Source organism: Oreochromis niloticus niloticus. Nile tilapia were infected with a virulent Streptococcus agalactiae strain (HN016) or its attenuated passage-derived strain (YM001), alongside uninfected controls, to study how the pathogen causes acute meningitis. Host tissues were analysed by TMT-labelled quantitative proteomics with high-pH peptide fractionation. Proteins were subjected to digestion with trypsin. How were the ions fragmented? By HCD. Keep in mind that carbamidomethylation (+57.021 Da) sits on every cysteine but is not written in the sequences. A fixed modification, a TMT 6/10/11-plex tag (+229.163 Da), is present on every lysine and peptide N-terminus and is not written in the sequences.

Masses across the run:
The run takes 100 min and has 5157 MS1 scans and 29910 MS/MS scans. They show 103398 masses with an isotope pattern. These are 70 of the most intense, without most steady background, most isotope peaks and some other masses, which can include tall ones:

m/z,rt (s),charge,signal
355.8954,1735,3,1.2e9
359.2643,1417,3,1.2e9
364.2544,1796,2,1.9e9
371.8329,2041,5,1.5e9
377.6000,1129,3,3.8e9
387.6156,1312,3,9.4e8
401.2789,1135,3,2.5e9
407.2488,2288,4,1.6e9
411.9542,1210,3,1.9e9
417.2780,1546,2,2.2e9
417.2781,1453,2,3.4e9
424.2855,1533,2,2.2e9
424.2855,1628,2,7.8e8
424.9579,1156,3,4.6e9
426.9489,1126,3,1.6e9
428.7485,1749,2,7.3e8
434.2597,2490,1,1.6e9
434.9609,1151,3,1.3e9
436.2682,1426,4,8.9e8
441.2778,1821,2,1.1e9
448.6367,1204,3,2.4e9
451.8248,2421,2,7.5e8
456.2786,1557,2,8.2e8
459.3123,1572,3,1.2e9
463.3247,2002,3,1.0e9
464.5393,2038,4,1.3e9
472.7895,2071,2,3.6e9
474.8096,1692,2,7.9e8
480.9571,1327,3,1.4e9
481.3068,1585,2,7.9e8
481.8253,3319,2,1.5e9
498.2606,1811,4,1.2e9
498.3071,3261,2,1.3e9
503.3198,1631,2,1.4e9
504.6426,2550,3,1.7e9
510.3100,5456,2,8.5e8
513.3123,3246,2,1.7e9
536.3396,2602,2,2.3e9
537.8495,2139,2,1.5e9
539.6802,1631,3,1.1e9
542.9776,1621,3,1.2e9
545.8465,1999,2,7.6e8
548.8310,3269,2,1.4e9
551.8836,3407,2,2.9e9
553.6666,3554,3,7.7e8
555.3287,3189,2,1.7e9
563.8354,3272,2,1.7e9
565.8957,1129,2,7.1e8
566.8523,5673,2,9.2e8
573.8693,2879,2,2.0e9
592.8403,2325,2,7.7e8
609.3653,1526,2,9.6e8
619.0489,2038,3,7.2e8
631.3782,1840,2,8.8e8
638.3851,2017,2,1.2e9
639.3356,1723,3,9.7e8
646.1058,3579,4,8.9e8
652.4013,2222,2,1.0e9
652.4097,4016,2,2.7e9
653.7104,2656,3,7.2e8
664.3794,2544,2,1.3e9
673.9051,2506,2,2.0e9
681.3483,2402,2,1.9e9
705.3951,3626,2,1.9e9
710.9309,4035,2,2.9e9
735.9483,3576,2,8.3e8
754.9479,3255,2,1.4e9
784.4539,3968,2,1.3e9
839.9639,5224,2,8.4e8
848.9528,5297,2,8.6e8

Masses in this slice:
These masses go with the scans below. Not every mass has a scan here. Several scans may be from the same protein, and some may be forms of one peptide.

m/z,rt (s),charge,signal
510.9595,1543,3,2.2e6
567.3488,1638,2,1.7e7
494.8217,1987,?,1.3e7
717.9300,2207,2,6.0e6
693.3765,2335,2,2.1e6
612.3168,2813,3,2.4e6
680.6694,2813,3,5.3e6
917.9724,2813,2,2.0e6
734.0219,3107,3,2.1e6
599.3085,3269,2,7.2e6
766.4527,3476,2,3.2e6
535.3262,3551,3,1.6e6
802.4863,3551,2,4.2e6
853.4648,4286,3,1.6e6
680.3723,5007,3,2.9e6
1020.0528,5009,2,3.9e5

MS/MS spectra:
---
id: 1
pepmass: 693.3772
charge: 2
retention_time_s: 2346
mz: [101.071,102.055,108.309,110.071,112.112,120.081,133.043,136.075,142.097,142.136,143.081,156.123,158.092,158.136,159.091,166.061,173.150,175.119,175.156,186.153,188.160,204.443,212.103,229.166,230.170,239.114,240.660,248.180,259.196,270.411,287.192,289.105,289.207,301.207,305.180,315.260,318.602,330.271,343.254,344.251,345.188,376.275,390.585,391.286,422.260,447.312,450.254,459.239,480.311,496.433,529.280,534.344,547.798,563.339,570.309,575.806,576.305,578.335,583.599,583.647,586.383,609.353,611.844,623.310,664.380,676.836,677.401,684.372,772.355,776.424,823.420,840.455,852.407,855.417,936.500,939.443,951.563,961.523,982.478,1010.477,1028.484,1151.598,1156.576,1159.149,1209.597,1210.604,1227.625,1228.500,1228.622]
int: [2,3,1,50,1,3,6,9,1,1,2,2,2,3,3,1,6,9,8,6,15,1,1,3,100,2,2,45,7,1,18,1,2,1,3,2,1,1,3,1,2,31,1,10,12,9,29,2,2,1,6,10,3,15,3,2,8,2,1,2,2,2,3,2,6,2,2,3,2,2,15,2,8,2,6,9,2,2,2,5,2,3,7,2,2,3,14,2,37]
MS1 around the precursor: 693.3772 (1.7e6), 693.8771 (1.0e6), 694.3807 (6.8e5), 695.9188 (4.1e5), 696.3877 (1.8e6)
Fragment annotation: 230.170 -> tag ion | 376.275 -> y1 | 450.254 -> b2 | 287.192 -> b1 | 823.420 -> y5 | 563.339 -> b3 | 422.260 -> a2 | 534.344 -> y3 | 447.312 -> y2 | 136.075 -> Y immonium | 939.443 -> b6 | 852.407 -> b5 | 259.196 -> a1 | 133.043 -> C(cam) immonium | 936.500 -> y6 | 1010.477 -> b7 | 102.055 -> E immonium | 684.372 -> precursor-H2O 2+
ID: GYLECSAK
Estimated confidence: very high, 98%
Protein: Rho-related GTP-binding protein RhoA-D (LOC100693083, I3K2W1)

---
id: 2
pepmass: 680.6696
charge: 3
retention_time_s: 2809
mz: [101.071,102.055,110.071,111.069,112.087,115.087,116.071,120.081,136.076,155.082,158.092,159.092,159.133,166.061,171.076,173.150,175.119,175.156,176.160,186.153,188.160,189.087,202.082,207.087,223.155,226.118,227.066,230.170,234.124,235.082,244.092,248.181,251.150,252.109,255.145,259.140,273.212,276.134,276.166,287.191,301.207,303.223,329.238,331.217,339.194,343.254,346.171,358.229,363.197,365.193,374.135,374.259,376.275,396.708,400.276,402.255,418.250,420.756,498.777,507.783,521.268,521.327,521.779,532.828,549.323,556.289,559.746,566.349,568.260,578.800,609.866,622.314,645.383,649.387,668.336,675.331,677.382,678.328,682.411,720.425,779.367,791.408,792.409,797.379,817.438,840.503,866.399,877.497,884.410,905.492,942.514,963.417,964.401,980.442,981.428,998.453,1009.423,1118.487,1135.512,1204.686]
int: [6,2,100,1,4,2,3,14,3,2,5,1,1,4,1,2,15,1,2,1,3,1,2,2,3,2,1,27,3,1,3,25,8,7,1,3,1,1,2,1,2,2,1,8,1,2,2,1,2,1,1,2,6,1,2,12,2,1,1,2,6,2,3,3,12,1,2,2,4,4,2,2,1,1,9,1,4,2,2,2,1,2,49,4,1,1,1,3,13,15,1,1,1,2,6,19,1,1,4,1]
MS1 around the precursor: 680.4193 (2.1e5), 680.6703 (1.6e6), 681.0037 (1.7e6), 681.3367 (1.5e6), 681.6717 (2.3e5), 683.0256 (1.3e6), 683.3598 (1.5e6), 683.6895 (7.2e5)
Fragment annotation: 110.071 -> H immonium | 792.409 -> b5 | 230.170 -> tag ion | 998.453 -> y9 | 175.119 -> y1 | 905.492 -> b6 | 120.081 -> F immonium | 884.410 -> y8 | 402.255 -> b2 | 549.323 -> b3 | 668.336 -> y6 | 331.217 -> b1 | 251.150 -> int. LH | 252.109 -> int. HN | 521.268 -> y5 | 981.428 -> y9-NH3 | 101.071 -> Q immonium | 158.092 -> y1-NH3 | 797.379 -> y7 | 568.260 -> y10 2+ | 677.382 -> b4 | 1135.512 -> y10 | 578.800 -> b8 2+ | 112.087 -> R-NH3 immonium | 521.779 -> b7 2+ | 877.497 -> a6 | 244.092 -> int. QD | 223.155 -> int. LH-CO | 259.140 -> y2-NH3 | 521.327 -> a3 | 559.746 -> y10-NH3 2+ | 202.082 -> int. NS | 980.442 -> y9-H2O | 102.055 -> E immonium | 346.171 -> y3-NH3 | 622.314 -> b9 2+ | 303.223 -> a1 | 374.259 -> a2 | 276.166 -> y2 | 678.328 -> b10-NH3 2+ | 363.197 -> y3 | 779.367 -> y7-H2O | 1118.487 -> y10-NH3 | 171.076 -> int. TS-H2O | 276.134 -> int. FQ | 189.087 -> int. TS | 365.193 -> int. LHN | 866.399 -> y8-H2O | 649.387 -> a4
ID: TAFQDLHNSEFGTSTR
Estimated confidence: very high, 99%
Protein: Uncharacterized protein (apoc1, A0A669DZ96)

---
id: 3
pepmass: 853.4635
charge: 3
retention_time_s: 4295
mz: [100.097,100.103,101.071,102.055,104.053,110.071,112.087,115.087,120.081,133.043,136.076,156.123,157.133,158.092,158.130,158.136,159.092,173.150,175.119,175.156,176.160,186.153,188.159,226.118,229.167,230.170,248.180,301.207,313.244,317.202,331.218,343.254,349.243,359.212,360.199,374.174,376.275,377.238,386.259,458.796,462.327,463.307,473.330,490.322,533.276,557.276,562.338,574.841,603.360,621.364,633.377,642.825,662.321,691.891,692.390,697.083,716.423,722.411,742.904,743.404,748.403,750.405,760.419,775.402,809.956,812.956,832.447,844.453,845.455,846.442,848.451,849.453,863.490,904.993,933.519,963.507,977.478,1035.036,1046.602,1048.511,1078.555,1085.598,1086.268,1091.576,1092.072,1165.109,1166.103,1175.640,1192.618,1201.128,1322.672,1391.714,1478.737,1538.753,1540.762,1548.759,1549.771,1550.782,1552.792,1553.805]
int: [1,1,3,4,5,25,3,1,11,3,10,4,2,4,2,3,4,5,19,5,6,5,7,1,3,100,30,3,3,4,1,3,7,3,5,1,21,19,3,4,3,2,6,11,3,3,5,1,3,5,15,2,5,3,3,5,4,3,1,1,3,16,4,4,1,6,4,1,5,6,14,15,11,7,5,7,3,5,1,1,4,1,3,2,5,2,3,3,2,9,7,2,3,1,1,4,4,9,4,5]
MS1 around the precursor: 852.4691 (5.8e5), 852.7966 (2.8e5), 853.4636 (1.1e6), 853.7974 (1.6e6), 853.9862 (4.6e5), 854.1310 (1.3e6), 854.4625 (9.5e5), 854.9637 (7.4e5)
Fragment annotation: 230.170 -> tag ion | 376.275 -> y1 | 377.238 -> b1 | 750.405 -> b4 | 849.453 -> y6 | 633.377 -> y4 | 848.451 -> y11 2+ | 120.081 -> F immonium | 863.490 -> b5 | 490.322 -> b2 | 136.076 -> Y immonium | 349.243 -> a1 | 963.507 -> b12 2+ | 904.993 -> y12 2+ | 621.364 -> b3 | 104.053 -> M immonium | 1092.072 -> y15 2+ 13C | 1035.036 -> y14 2+ | 562.338 -> y3 | 716.423 -> b8 2+ | 102.055 -> E immonium | 462.327 -> a2 | 748.403 -> y5 | 722.411 -> a4 | 1091.576 -> y15 2+ | 743.404 -> y9 2+ 13C | 742.904 -> y9 2+ | 374.174 -> int. IME
ID: FIMELPNKYDTDAGEK
Estimated confidence: very high, 99%
Protein: Antigen peptide transporter 1 (tap1, I3JPU7)

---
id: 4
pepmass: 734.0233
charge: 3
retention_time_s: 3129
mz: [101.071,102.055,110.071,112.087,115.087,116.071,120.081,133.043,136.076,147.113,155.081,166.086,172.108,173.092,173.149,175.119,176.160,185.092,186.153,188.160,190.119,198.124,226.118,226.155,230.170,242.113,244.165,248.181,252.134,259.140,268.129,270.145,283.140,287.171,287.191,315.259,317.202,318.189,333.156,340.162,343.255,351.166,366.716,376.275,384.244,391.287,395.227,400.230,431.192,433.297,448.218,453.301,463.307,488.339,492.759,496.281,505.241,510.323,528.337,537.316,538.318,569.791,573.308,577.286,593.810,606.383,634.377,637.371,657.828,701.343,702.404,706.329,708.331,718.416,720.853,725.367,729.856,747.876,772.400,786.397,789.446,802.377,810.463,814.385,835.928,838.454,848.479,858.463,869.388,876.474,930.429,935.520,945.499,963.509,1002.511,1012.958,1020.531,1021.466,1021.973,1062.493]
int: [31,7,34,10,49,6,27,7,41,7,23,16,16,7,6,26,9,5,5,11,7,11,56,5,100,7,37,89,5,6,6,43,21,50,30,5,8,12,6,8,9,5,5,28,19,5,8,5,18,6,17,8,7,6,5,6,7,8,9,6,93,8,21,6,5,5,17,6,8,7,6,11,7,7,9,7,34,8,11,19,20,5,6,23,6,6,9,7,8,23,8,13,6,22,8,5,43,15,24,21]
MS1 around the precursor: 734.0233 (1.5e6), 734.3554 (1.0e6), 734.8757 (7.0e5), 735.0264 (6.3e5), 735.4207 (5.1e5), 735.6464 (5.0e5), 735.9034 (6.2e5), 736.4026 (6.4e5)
Fragment annotation: 230.170 -> tag ion | 136.076 -> Y immonium | 101.071 -> Q immonium | 175.119 -> y1 | 814.385 -> b11 2+ | 573.308 -> y5 | 1062.493 -> y9 | 706.329 -> b4 | 112.087 -> R-NH3 immonium | 869.388 -> b5 | 569.791 -> b7 2+ | 657.828 -> y11-NH3 2+ | 317.202 -> b1 | 747.876 -> y12 2+ | 102.055 -> E immonium | 577.286 -> b3 | 802.377 -> y7
ID: SMEEYLRPYNDAAQQR
Estimated confidence: high, 90%
Protein: Sodium/potassium-transporting ATPase subunit beta (ATP1B4, I3J2V5)

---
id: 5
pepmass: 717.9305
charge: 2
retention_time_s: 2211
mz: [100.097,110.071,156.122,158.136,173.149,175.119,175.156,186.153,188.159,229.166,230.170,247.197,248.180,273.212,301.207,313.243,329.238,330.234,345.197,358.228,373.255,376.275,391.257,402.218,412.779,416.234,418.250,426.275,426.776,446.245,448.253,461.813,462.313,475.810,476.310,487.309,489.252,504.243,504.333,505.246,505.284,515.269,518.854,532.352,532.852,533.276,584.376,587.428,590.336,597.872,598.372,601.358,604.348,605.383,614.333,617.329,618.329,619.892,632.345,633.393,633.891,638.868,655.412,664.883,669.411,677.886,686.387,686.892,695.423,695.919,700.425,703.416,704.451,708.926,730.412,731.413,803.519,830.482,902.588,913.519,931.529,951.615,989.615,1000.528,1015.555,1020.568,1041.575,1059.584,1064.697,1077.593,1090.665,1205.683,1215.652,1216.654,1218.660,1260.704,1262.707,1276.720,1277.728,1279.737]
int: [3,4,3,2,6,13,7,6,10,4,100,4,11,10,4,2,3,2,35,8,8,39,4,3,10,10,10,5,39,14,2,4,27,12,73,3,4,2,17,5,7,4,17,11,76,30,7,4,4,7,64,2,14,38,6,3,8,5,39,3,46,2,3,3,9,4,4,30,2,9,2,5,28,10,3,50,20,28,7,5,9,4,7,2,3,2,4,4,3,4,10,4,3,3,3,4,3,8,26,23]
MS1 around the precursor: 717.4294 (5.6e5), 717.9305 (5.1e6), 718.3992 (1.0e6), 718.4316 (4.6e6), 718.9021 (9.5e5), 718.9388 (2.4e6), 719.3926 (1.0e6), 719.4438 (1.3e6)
Fragment annotation: 230.170 -> tag ion | 731.413 -> b5 | 632.345 -> b4 | 376.275 -> y1 | 605.383 -> y3 | 345.197 -> b1 | 533.276 -> b3 | 704.451 -> y4 | 830.482 -> b6 | 803.519 -> y5 | 504.333 -> y2 | 604.348 -> a4 | 446.245 -> b2 | 418.250 -> a2 | 1090.665 -> y8 | 708.926 -> precursor-H2O 2+ | 931.529 -> b7 | 902.588 -> y6 | 505.284 -> a3 | 989.615 -> y7 | 614.333 -> b4-H2O | 703.416 -> a5 | 913.519 -> b7-H2O | 515.269 -> b3-H2O | 1059.584 -> b8 | 1041.575 -> b8-H2O | 487.309 -> y2-NH3
ID: DTSVVVTQK
Estimated confidence: very high, 99%
Protein: Proteasome subunit alpha type (psma6l, I3KIK7)

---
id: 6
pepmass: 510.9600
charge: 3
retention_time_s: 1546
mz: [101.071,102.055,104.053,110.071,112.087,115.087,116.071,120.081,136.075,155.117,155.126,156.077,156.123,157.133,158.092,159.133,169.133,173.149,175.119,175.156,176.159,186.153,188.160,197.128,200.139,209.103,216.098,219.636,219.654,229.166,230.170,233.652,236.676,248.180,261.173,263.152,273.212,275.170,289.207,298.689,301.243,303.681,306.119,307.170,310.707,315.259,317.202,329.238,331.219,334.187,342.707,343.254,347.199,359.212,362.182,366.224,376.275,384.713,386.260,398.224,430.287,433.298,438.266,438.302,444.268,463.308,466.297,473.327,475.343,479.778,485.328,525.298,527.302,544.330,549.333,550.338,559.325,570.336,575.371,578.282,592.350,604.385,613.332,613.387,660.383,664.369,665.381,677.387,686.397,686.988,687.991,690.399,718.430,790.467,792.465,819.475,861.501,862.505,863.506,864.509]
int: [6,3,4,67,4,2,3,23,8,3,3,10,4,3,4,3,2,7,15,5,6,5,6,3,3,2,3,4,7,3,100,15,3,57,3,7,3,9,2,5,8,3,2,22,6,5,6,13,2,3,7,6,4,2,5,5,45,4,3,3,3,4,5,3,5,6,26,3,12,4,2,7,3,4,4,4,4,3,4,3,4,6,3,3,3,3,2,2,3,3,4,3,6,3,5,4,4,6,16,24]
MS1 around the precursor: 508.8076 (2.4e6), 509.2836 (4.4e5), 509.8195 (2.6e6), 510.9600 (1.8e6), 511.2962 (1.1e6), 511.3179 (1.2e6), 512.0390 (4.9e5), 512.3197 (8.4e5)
Fragment annotation: 230.170 -> tag ion | 110.071 -> H immonium | 376.275 -> y1 | 466.297 -> b2 | 307.170 -> b3 2+ | 233.652 -> b2 2+ | 329.238 -> b1 | 475.343 -> y2 | 301.243 -> a1 | 718.430 -> y4 | 604.385 -> y3 | 104.053 -> M immonium | 819.475 -> y5 | 549.333 -> b3-CH4SO | 613.332 -> b3 | 398.224 -> b5-H2O 2+ | 438.302 -> a2 | 102.055 -> E immonium
ID: VHM(+15.99)VTNEVK
Estimated confidence: high, 95%
Protein: ATP synthase subunit b (ATP5PB, I3J2J5)

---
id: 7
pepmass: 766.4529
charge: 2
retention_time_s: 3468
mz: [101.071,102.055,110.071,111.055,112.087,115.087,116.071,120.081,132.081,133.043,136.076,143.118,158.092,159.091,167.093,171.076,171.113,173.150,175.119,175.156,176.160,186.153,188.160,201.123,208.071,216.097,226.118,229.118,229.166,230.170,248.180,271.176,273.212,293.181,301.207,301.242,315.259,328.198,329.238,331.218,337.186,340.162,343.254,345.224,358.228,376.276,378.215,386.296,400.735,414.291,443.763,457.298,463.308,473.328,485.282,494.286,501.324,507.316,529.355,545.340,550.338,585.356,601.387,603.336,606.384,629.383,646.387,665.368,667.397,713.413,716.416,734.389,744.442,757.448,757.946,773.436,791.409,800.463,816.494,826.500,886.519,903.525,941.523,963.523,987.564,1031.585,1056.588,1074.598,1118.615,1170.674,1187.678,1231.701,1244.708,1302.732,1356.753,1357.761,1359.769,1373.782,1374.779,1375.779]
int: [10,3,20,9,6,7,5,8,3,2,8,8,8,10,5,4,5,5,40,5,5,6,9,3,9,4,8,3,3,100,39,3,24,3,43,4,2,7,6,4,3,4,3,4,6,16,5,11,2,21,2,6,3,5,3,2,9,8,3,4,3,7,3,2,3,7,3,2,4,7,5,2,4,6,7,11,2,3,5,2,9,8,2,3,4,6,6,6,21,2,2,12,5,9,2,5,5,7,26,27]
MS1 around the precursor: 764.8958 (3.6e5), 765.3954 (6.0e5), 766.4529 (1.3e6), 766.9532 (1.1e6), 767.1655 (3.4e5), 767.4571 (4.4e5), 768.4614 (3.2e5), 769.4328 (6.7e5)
Fragment annotation: 230.170 -> tag ion | 301.207 -> b1 | 175.119 -> y1 | 273.212 -> a1 | 414.291 -> b2 | 1118.615 -> y11 | 1231.701 -> y12 | 386.296 -> a2 | 773.436 -> b6 | 101.071 -> Q immonium | 886.519 -> b7 | 501.324 -> b3 | 158.092 -> y1-NH3 | 903.525 -> y9 | 328.198 -> y3-NH3 | 757.946 -> precursor-NH3 2+ | 629.383 -> b4 | 112.087 -> R-NH3 immonium | 1074.598 -> b9 | 1031.585 -> y10 | 757.448 -> precursor-H2O 2+ | 1056.588 -> b9-H2O | 716.416 -> b5 | 816.494 -> y8 | 1244.708 -> b11 | 473.328 -> a3 | 987.564 -> b8 | 345.224 -> y3 | 545.340 -> y5 | 646.387 -> y6 | 601.387 -> a4 | 271.176 -> y2-NH3 | 1187.678 -> b10
ID: AISQSGLTSIGIR
Estimated confidence: very high, 99%
Protein: Proteasome subunit alpha type (psma6l, I3KIK7)

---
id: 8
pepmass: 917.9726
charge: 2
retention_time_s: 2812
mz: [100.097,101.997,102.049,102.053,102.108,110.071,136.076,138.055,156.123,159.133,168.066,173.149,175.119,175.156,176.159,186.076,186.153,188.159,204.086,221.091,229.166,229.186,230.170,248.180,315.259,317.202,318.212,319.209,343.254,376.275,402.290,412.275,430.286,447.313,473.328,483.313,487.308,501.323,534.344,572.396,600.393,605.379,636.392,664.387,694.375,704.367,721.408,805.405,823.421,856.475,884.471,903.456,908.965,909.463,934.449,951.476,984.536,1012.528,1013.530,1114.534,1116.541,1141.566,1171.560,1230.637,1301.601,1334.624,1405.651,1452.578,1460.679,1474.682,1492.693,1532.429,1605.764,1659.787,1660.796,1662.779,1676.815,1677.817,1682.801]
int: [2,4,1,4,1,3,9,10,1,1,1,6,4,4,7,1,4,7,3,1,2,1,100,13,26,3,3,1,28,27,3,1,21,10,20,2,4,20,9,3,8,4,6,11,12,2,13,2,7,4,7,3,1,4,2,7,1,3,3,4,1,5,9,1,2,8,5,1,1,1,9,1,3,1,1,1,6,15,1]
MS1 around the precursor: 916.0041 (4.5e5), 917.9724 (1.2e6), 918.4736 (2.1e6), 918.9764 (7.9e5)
Fragment annotation: 230.170 -> tag ion | 343.254 -> b1 | 376.275 -> y1 | 315.259 -> a1 | 430.286 -> b2 | 501.323 -> b3 | 473.328 -> a3 | 721.408 -> b5 | 694.375 -> y4 | 664.387 -> b4 | 447.313 -> y2 | 1171.560 -> y8 | 1492.693 -> y11 | 534.344 -> y3 | 136.076 -> Y immonium | 1334.624 -> y9 | 884.471 -> b6 | 951.476 -> y6 | 823.421 -> y5 | 636.392 -> a4 | 1141.566 -> b8 | 1405.651 -> y10 | 1114.534 -> y7 | 909.463 -> precursor-NH3 2+ | 856.475 -> a6 | 402.290 -> a2 | 1013.530 -> b7 13C | 1012.528 -> b7 | 483.313 -> b3-H2O | 805.405 -> y5-H2O | 934.449 -> y6-NH3 | 1301.601 -> b9 | 984.536 -> a7 | 908.965 -> precursor-H2O 2+ | 1474.682 -> y11-H2O | 412.275 -> b2-H2O | 221.091 -> int. YG
ID: ISAYGYQECSAK
Estimated confidence: very high, 99%
Protein: a variant or close relative of Rho-related GTP-binding protein RhoA-D (LOC100693083, I3K2W1)

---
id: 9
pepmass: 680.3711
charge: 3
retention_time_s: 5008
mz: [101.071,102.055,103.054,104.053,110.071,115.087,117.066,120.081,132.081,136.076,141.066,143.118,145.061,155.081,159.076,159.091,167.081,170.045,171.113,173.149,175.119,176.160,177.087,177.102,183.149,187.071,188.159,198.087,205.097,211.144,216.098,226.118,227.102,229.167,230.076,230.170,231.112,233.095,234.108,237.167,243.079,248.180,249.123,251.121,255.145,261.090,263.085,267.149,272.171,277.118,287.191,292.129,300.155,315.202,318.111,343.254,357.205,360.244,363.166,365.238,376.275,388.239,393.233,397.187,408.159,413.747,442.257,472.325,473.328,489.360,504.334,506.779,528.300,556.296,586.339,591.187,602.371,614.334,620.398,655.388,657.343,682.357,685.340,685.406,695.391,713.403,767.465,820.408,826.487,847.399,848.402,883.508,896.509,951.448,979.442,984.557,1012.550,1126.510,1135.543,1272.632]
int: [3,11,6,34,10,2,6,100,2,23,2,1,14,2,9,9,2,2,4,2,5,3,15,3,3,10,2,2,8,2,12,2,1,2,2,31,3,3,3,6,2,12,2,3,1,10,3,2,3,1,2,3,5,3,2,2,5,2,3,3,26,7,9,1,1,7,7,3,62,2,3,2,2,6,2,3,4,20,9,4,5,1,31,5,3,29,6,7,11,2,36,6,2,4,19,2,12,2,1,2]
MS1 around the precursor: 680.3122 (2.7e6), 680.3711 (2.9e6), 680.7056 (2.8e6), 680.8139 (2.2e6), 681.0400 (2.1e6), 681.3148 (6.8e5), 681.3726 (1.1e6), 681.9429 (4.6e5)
Fragment annotation: 120.081 -> F immonium | 473.328 -> y2 | 104.053 -> M immonium | 230.170 -> tag ion | 713.403 -> b5 | 376.275 -> y1 | 614.334 -> b4 | 1012.550 -> b8 | 102.055 -> E immonium | 826.487 -> b6 | 261.090 -> int. EM | 187.071 -> int. GE | 159.076 -> int. GE-CO | 620.398 -> y3 | 388.239 -> b2 | 883.508 -> b7 | 237.167 -> y2 2+ | 767.465 -> y4 | 300.155 -> int. LGE | 685.406 -> a5 | 171.113 -> int. LG | 233.095 -> int. EM-CO | 695.391 -> b5-H2O | 1272.632 -> b10 | 249.123 -> int. EF-CO | 586.339 -> a4 | 243.079 -> int. EM-H2O | 984.557 -> a8 | 896.509 -> y5 | 360.244 -> a2 | 287.191 -> b1 | 318.111 -> int. GEM | 227.102 -> int. PE | 143.118 -> int. LG-CO | 277.118 -> int. EF | 408.159 -> int. MEF
ID: GTPEVLGEMEFFPK
Estimated confidence: very high, 99%
Protein: Sodium/potassium-transporting ATPase subunit beta (ATP1B4, I3J2V5)

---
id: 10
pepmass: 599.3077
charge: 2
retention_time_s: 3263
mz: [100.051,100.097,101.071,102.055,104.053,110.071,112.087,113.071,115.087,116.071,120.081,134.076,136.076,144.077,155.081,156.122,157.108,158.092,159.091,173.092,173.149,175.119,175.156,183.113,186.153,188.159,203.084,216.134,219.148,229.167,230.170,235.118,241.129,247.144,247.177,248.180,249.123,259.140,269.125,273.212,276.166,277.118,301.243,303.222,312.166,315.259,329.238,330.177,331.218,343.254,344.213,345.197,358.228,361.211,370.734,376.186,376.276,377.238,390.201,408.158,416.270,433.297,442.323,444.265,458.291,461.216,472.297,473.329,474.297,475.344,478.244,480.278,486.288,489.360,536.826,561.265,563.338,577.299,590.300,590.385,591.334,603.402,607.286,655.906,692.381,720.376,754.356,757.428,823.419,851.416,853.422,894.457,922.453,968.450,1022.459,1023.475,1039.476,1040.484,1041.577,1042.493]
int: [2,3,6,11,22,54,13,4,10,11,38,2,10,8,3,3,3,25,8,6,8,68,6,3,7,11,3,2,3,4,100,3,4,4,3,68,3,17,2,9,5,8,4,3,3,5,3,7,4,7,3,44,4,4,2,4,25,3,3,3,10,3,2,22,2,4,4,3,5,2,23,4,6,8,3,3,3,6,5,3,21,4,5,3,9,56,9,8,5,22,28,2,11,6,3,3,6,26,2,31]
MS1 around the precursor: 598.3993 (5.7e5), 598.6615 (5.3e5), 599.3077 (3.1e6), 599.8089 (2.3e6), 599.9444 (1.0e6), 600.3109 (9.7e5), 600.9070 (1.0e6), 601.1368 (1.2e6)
Fragment annotation: 230.170 -> tag ion | 175.119 -> y1 | 720.376 -> b4 | 345.197 -> b1 | 120.081 -> F immonium | 853.422 -> y7 | 158.092 -> y1-NH3 | 478.244 -> y4 | 851.416 -> b5 | 444.265 -> b2 | 104.053 -> M immonium | 591.334 -> b3 | 259.140 -> y2-NH3 | 112.087 -> R-NH3 immonium | 922.453 -> b6 | 102.055 -> E immonium | 416.270 -> a2 | 754.356 -> y6 | 692.381 -> a4 | 277.118 -> int. FE | 330.177 -> y3-NH3 | 173.092 -> int. AT | 590.300 -> precursor-H2O 2+ | 276.166 -> y2 | 607.286 -> y5 | 823.419 -> a5 | 376.186 -> int. VFE | 247.144 -> int. VF | 461.216 -> y4-NH3 | 563.338 -> a3 | 408.158 -> int. FEM | 157.108 -> y1-H2O | 249.123 -> int. FE-CO | 219.148 -> int. VF-CO | 203.084 -> int. MA | 155.081 -> int. AT-H2O | 894.457 -> a6
ID: DVFEMATR
Estimated confidence: very high, 99%
Protein: Rho-related GTP-binding protein RhoA-D (LOC100693083, I3K2W1)

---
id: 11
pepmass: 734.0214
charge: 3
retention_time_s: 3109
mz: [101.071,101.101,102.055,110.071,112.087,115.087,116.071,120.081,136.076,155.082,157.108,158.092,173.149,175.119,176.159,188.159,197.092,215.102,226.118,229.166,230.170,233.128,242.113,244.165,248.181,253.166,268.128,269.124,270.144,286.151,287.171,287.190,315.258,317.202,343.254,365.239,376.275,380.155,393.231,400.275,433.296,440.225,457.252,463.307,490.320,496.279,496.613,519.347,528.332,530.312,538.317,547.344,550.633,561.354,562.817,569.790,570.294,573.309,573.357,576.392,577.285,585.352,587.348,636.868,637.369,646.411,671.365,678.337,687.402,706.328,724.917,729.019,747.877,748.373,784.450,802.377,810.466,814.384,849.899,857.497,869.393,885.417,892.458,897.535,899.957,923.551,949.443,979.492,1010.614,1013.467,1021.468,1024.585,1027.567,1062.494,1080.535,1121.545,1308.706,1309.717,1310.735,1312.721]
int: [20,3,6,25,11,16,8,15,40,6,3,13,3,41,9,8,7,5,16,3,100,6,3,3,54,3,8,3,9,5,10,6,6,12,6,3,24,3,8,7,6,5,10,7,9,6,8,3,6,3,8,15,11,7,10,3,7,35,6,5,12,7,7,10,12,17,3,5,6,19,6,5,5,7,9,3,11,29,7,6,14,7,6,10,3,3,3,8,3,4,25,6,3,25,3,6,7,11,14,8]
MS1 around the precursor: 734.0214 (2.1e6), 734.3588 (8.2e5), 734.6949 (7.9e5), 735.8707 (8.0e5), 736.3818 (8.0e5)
The same precursor as scan 4 and at about the same time. The peaks in common include that scan's b5, b7 2+, b11 2+, y1, y5, y7, y9 and y12 2+.
Fragment annotation: 230.170 -> tag ion | 175.119 -> y1 | 136.076 -> Y immonium | 573.309 -> y5 | 814.384 -> b11 2+ | 1062.494 -> y9 | 101.071 -> Q immonium | 706.328 -> b4 | 869.393 -> b5 | 158.092 -> y1-NH3 | 317.202 -> b1 | 577.285 -> b3 | 112.087 -> R-NH3 immonium | 849.899 -> b12 2+ | 748.373 -> y12 2+ 13C | 885.417 -> b13 2+ | 1121.545 -> b7-NH3 | 102.055 -> E immonium | 286.151 -> y2-NH3 | 747.877 -> y12 2+ | 1013.467 -> b15 2+ | 157.108 -> y1-H2O | 802.377 -> y7 | 569.790 -> b7 2+ | 949.443 -> b14 2+
ID: SMEEYLRPYNDAAQQR
Estimated confidence: high, 90%
Protein: Sodium/potassium-transporting ATPase subunit beta (ATP1B4, I3J2V5)

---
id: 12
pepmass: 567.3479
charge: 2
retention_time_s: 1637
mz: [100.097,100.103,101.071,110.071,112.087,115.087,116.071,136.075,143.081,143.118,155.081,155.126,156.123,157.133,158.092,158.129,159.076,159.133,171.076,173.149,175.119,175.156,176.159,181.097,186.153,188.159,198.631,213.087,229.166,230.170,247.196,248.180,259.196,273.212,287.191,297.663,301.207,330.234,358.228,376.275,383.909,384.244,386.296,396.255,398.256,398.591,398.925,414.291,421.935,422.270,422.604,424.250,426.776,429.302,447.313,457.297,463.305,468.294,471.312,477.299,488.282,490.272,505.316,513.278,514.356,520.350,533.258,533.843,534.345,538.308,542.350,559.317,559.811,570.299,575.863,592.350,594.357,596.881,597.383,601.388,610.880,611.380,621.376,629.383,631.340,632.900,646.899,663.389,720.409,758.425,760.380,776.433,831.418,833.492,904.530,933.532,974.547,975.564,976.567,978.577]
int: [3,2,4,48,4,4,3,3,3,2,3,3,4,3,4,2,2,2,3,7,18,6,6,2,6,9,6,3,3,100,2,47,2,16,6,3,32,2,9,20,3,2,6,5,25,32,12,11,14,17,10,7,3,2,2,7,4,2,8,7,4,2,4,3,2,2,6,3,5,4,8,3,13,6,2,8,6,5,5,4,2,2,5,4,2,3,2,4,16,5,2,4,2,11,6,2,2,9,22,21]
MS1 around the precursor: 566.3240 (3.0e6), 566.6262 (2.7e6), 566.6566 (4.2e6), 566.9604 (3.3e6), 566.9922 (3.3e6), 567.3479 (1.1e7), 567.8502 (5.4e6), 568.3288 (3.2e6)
Fragment annotation: 230.170 -> tag ion | 301.207 -> b1 | 376.275 -> y1 | 273.212 -> a1 | 720.409 -> y5 | 414.291 -> b2 | 833.492 -> y6 | 542.350 -> b4 | 592.350 -> y3 | 471.312 -> b3 | 386.296 -> a2 | 758.425 -> b6 | 601.388 -> a5 | 505.316 -> y2 | 629.383 -> b5 | 663.389 -> y4 | 514.356 -> a4
ID: AIGASEK
Estimated confidence: moderate, 80%
Competing matches: ALGASEK - very low, 5%; something unlisted - very low, 15%
Protein: Antigen peptide transporter 1 (tap1, I3JPU7)

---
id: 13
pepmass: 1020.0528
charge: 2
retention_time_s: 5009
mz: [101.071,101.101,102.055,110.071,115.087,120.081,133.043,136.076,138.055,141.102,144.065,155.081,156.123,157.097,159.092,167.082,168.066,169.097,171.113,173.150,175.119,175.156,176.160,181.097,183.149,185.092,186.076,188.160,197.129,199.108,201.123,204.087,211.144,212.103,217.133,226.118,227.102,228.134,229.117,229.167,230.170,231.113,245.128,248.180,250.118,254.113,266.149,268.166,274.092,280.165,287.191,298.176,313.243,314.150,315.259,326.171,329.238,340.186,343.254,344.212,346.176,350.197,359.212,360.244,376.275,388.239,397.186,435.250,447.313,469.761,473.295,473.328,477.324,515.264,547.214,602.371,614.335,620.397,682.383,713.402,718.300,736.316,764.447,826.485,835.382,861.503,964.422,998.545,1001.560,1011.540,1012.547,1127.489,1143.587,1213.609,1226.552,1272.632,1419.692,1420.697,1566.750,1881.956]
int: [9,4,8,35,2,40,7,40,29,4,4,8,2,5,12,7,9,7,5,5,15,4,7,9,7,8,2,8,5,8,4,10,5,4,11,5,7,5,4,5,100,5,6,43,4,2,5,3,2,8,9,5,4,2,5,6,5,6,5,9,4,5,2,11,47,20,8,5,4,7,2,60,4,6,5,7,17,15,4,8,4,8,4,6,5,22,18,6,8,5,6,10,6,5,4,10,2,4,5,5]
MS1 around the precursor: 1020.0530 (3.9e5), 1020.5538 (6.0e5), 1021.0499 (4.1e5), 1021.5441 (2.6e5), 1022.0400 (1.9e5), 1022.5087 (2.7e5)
The same neutral mass as scan 9, at another charge and at about the same time. The peaks in common include scan 9's b4, b5, b6, b8, b10, y1, y2 and y3.
Fragment annotation: 230.170 -> tag ion | 473.328 -> y2 | 376.275 -> y1 | 120.081 -> F immonium | 388.239 -> b2 | 614.335 -> b4 | 620.397 -> y3 | 360.244 -> a2 | 1272.632 -> b10 | 287.191 -> b1 | 713.402 -> b5 | 102.055 -> E immonium | 826.485 -> b6 | 1012.547 -> b8 | 326.171 -> int. PEV | 1143.587 -> b9 | 1213.609 -> y8 | 1011.540 -> precursor-NH3 2+ | 1419.692 -> b11
ID: GTPEVLGEMEFFPK
Estimated confidence: very high, 99%
Protein: Sodium/potassium-transporting ATPase subunit beta (ATP1B4, I3J2V5)

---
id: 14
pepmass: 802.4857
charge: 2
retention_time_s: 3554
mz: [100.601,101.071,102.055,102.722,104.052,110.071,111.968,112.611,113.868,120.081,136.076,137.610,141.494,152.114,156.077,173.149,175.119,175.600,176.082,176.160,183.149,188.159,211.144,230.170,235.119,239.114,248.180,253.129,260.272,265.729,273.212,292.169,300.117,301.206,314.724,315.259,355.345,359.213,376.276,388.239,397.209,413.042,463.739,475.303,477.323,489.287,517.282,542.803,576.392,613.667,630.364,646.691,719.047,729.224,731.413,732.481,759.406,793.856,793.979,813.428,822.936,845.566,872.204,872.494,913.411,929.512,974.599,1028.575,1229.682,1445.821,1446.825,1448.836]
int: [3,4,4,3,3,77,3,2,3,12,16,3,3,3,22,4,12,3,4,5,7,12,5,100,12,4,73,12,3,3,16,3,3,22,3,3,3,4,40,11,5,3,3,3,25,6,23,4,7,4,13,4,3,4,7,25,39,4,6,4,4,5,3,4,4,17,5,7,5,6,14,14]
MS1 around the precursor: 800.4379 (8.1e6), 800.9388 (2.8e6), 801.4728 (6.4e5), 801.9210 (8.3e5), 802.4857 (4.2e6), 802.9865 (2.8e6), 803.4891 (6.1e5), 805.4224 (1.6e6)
Fragment annotation: 230.170 -> tag ion | 376.276 -> y1 | 759.406 -> b5 | 732.481 -> y5 | 477.323 -> y2 | 517.282 -> b3 | 301.206 -> b1 | 929.512 -> b7 | 273.212 -> a1 | 630.364 -> b4 | 388.239 -> b2 | 576.392 -> y3 | 731.413 -> a5 | 1028.575 -> b8 | 793.979 -> precursor-NH3 2+ | 489.287 -> a3 | 845.566 -> y6 | 974.599 -> y7 | 872.494 -> b6 | 102.055 -> E immonium
ID: ASELEIGVVTK
Estimated confidence: very high, 99%
Protein: Proteasome subunit alpha type (psma6l, I3KIK7)

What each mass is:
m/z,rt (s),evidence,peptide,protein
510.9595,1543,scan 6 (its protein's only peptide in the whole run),VHM(+15.99)VTNEVK,ATP5PB (rests on one peptide)
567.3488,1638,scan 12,AIGASEK (I or L uncertain),tap1
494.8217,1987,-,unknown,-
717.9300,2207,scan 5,DTSVVVTQK,psma6l
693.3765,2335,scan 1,GYLECSAK,Rho-related GTP-binding protein RhoA-D (I3K2W1)
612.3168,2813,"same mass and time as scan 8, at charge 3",ISAYGYQECSAK,a variant or close relative of Rho-related GTP-binding protein RhoA-D (I3K2W1)
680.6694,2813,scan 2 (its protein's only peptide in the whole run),TAFQDLHNSEFGTSTR,apoc1 (rests on one peptide)
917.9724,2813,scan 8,ISAYGYQECSAK,a variant or close relative of Rho-related GTP-binding protein RhoA-D (I3K2W1)
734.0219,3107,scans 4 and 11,SMEEYLRPYNDAAQQR,ATP1B4
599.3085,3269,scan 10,DVFEMATR,Rho-related GTP-binding protein RhoA-D (I3K2W1)
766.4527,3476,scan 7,AISQSGLTSIGIR,psma6l
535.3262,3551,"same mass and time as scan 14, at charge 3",ASELEIGVVTK,psma6l
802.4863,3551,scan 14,ASELEIGVVTK,psma6l
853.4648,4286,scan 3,FIMELPNKYDTDAGEK,tap1
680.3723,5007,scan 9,GTPEVLGEMEFFPK,ATP1B4
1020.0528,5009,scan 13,GTPEVLGEMEFFPK,ATP1B4

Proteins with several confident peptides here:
- Scans 1, 8 and 10: 3 peptides of Rho-related GTP-binding protein RhoA-D (LOC100693083, I3K2W1) or of its close relatives.
- Scans 3 and 12: 2 peptides of Antigen peptide transporter 1 (tap1, I3JPU7). These scans cover residues 455-461 and 605-620 of its 734 residues.
- Scans 4, 9, 11 and 13: 2 peptides of Sodium/potassium-transporting ATPase subunit beta (ATP1B4, I3J2V5). These scans cover residues 167-182 and 261-274 of its 343 residues.
- Scans 5, 7 and 14: 3 peptides of Proteasome subunit alpha type (psma6l, I3KIK7). These scans cover residues 31-43, 46-54 and 212-222 of its 246 residues.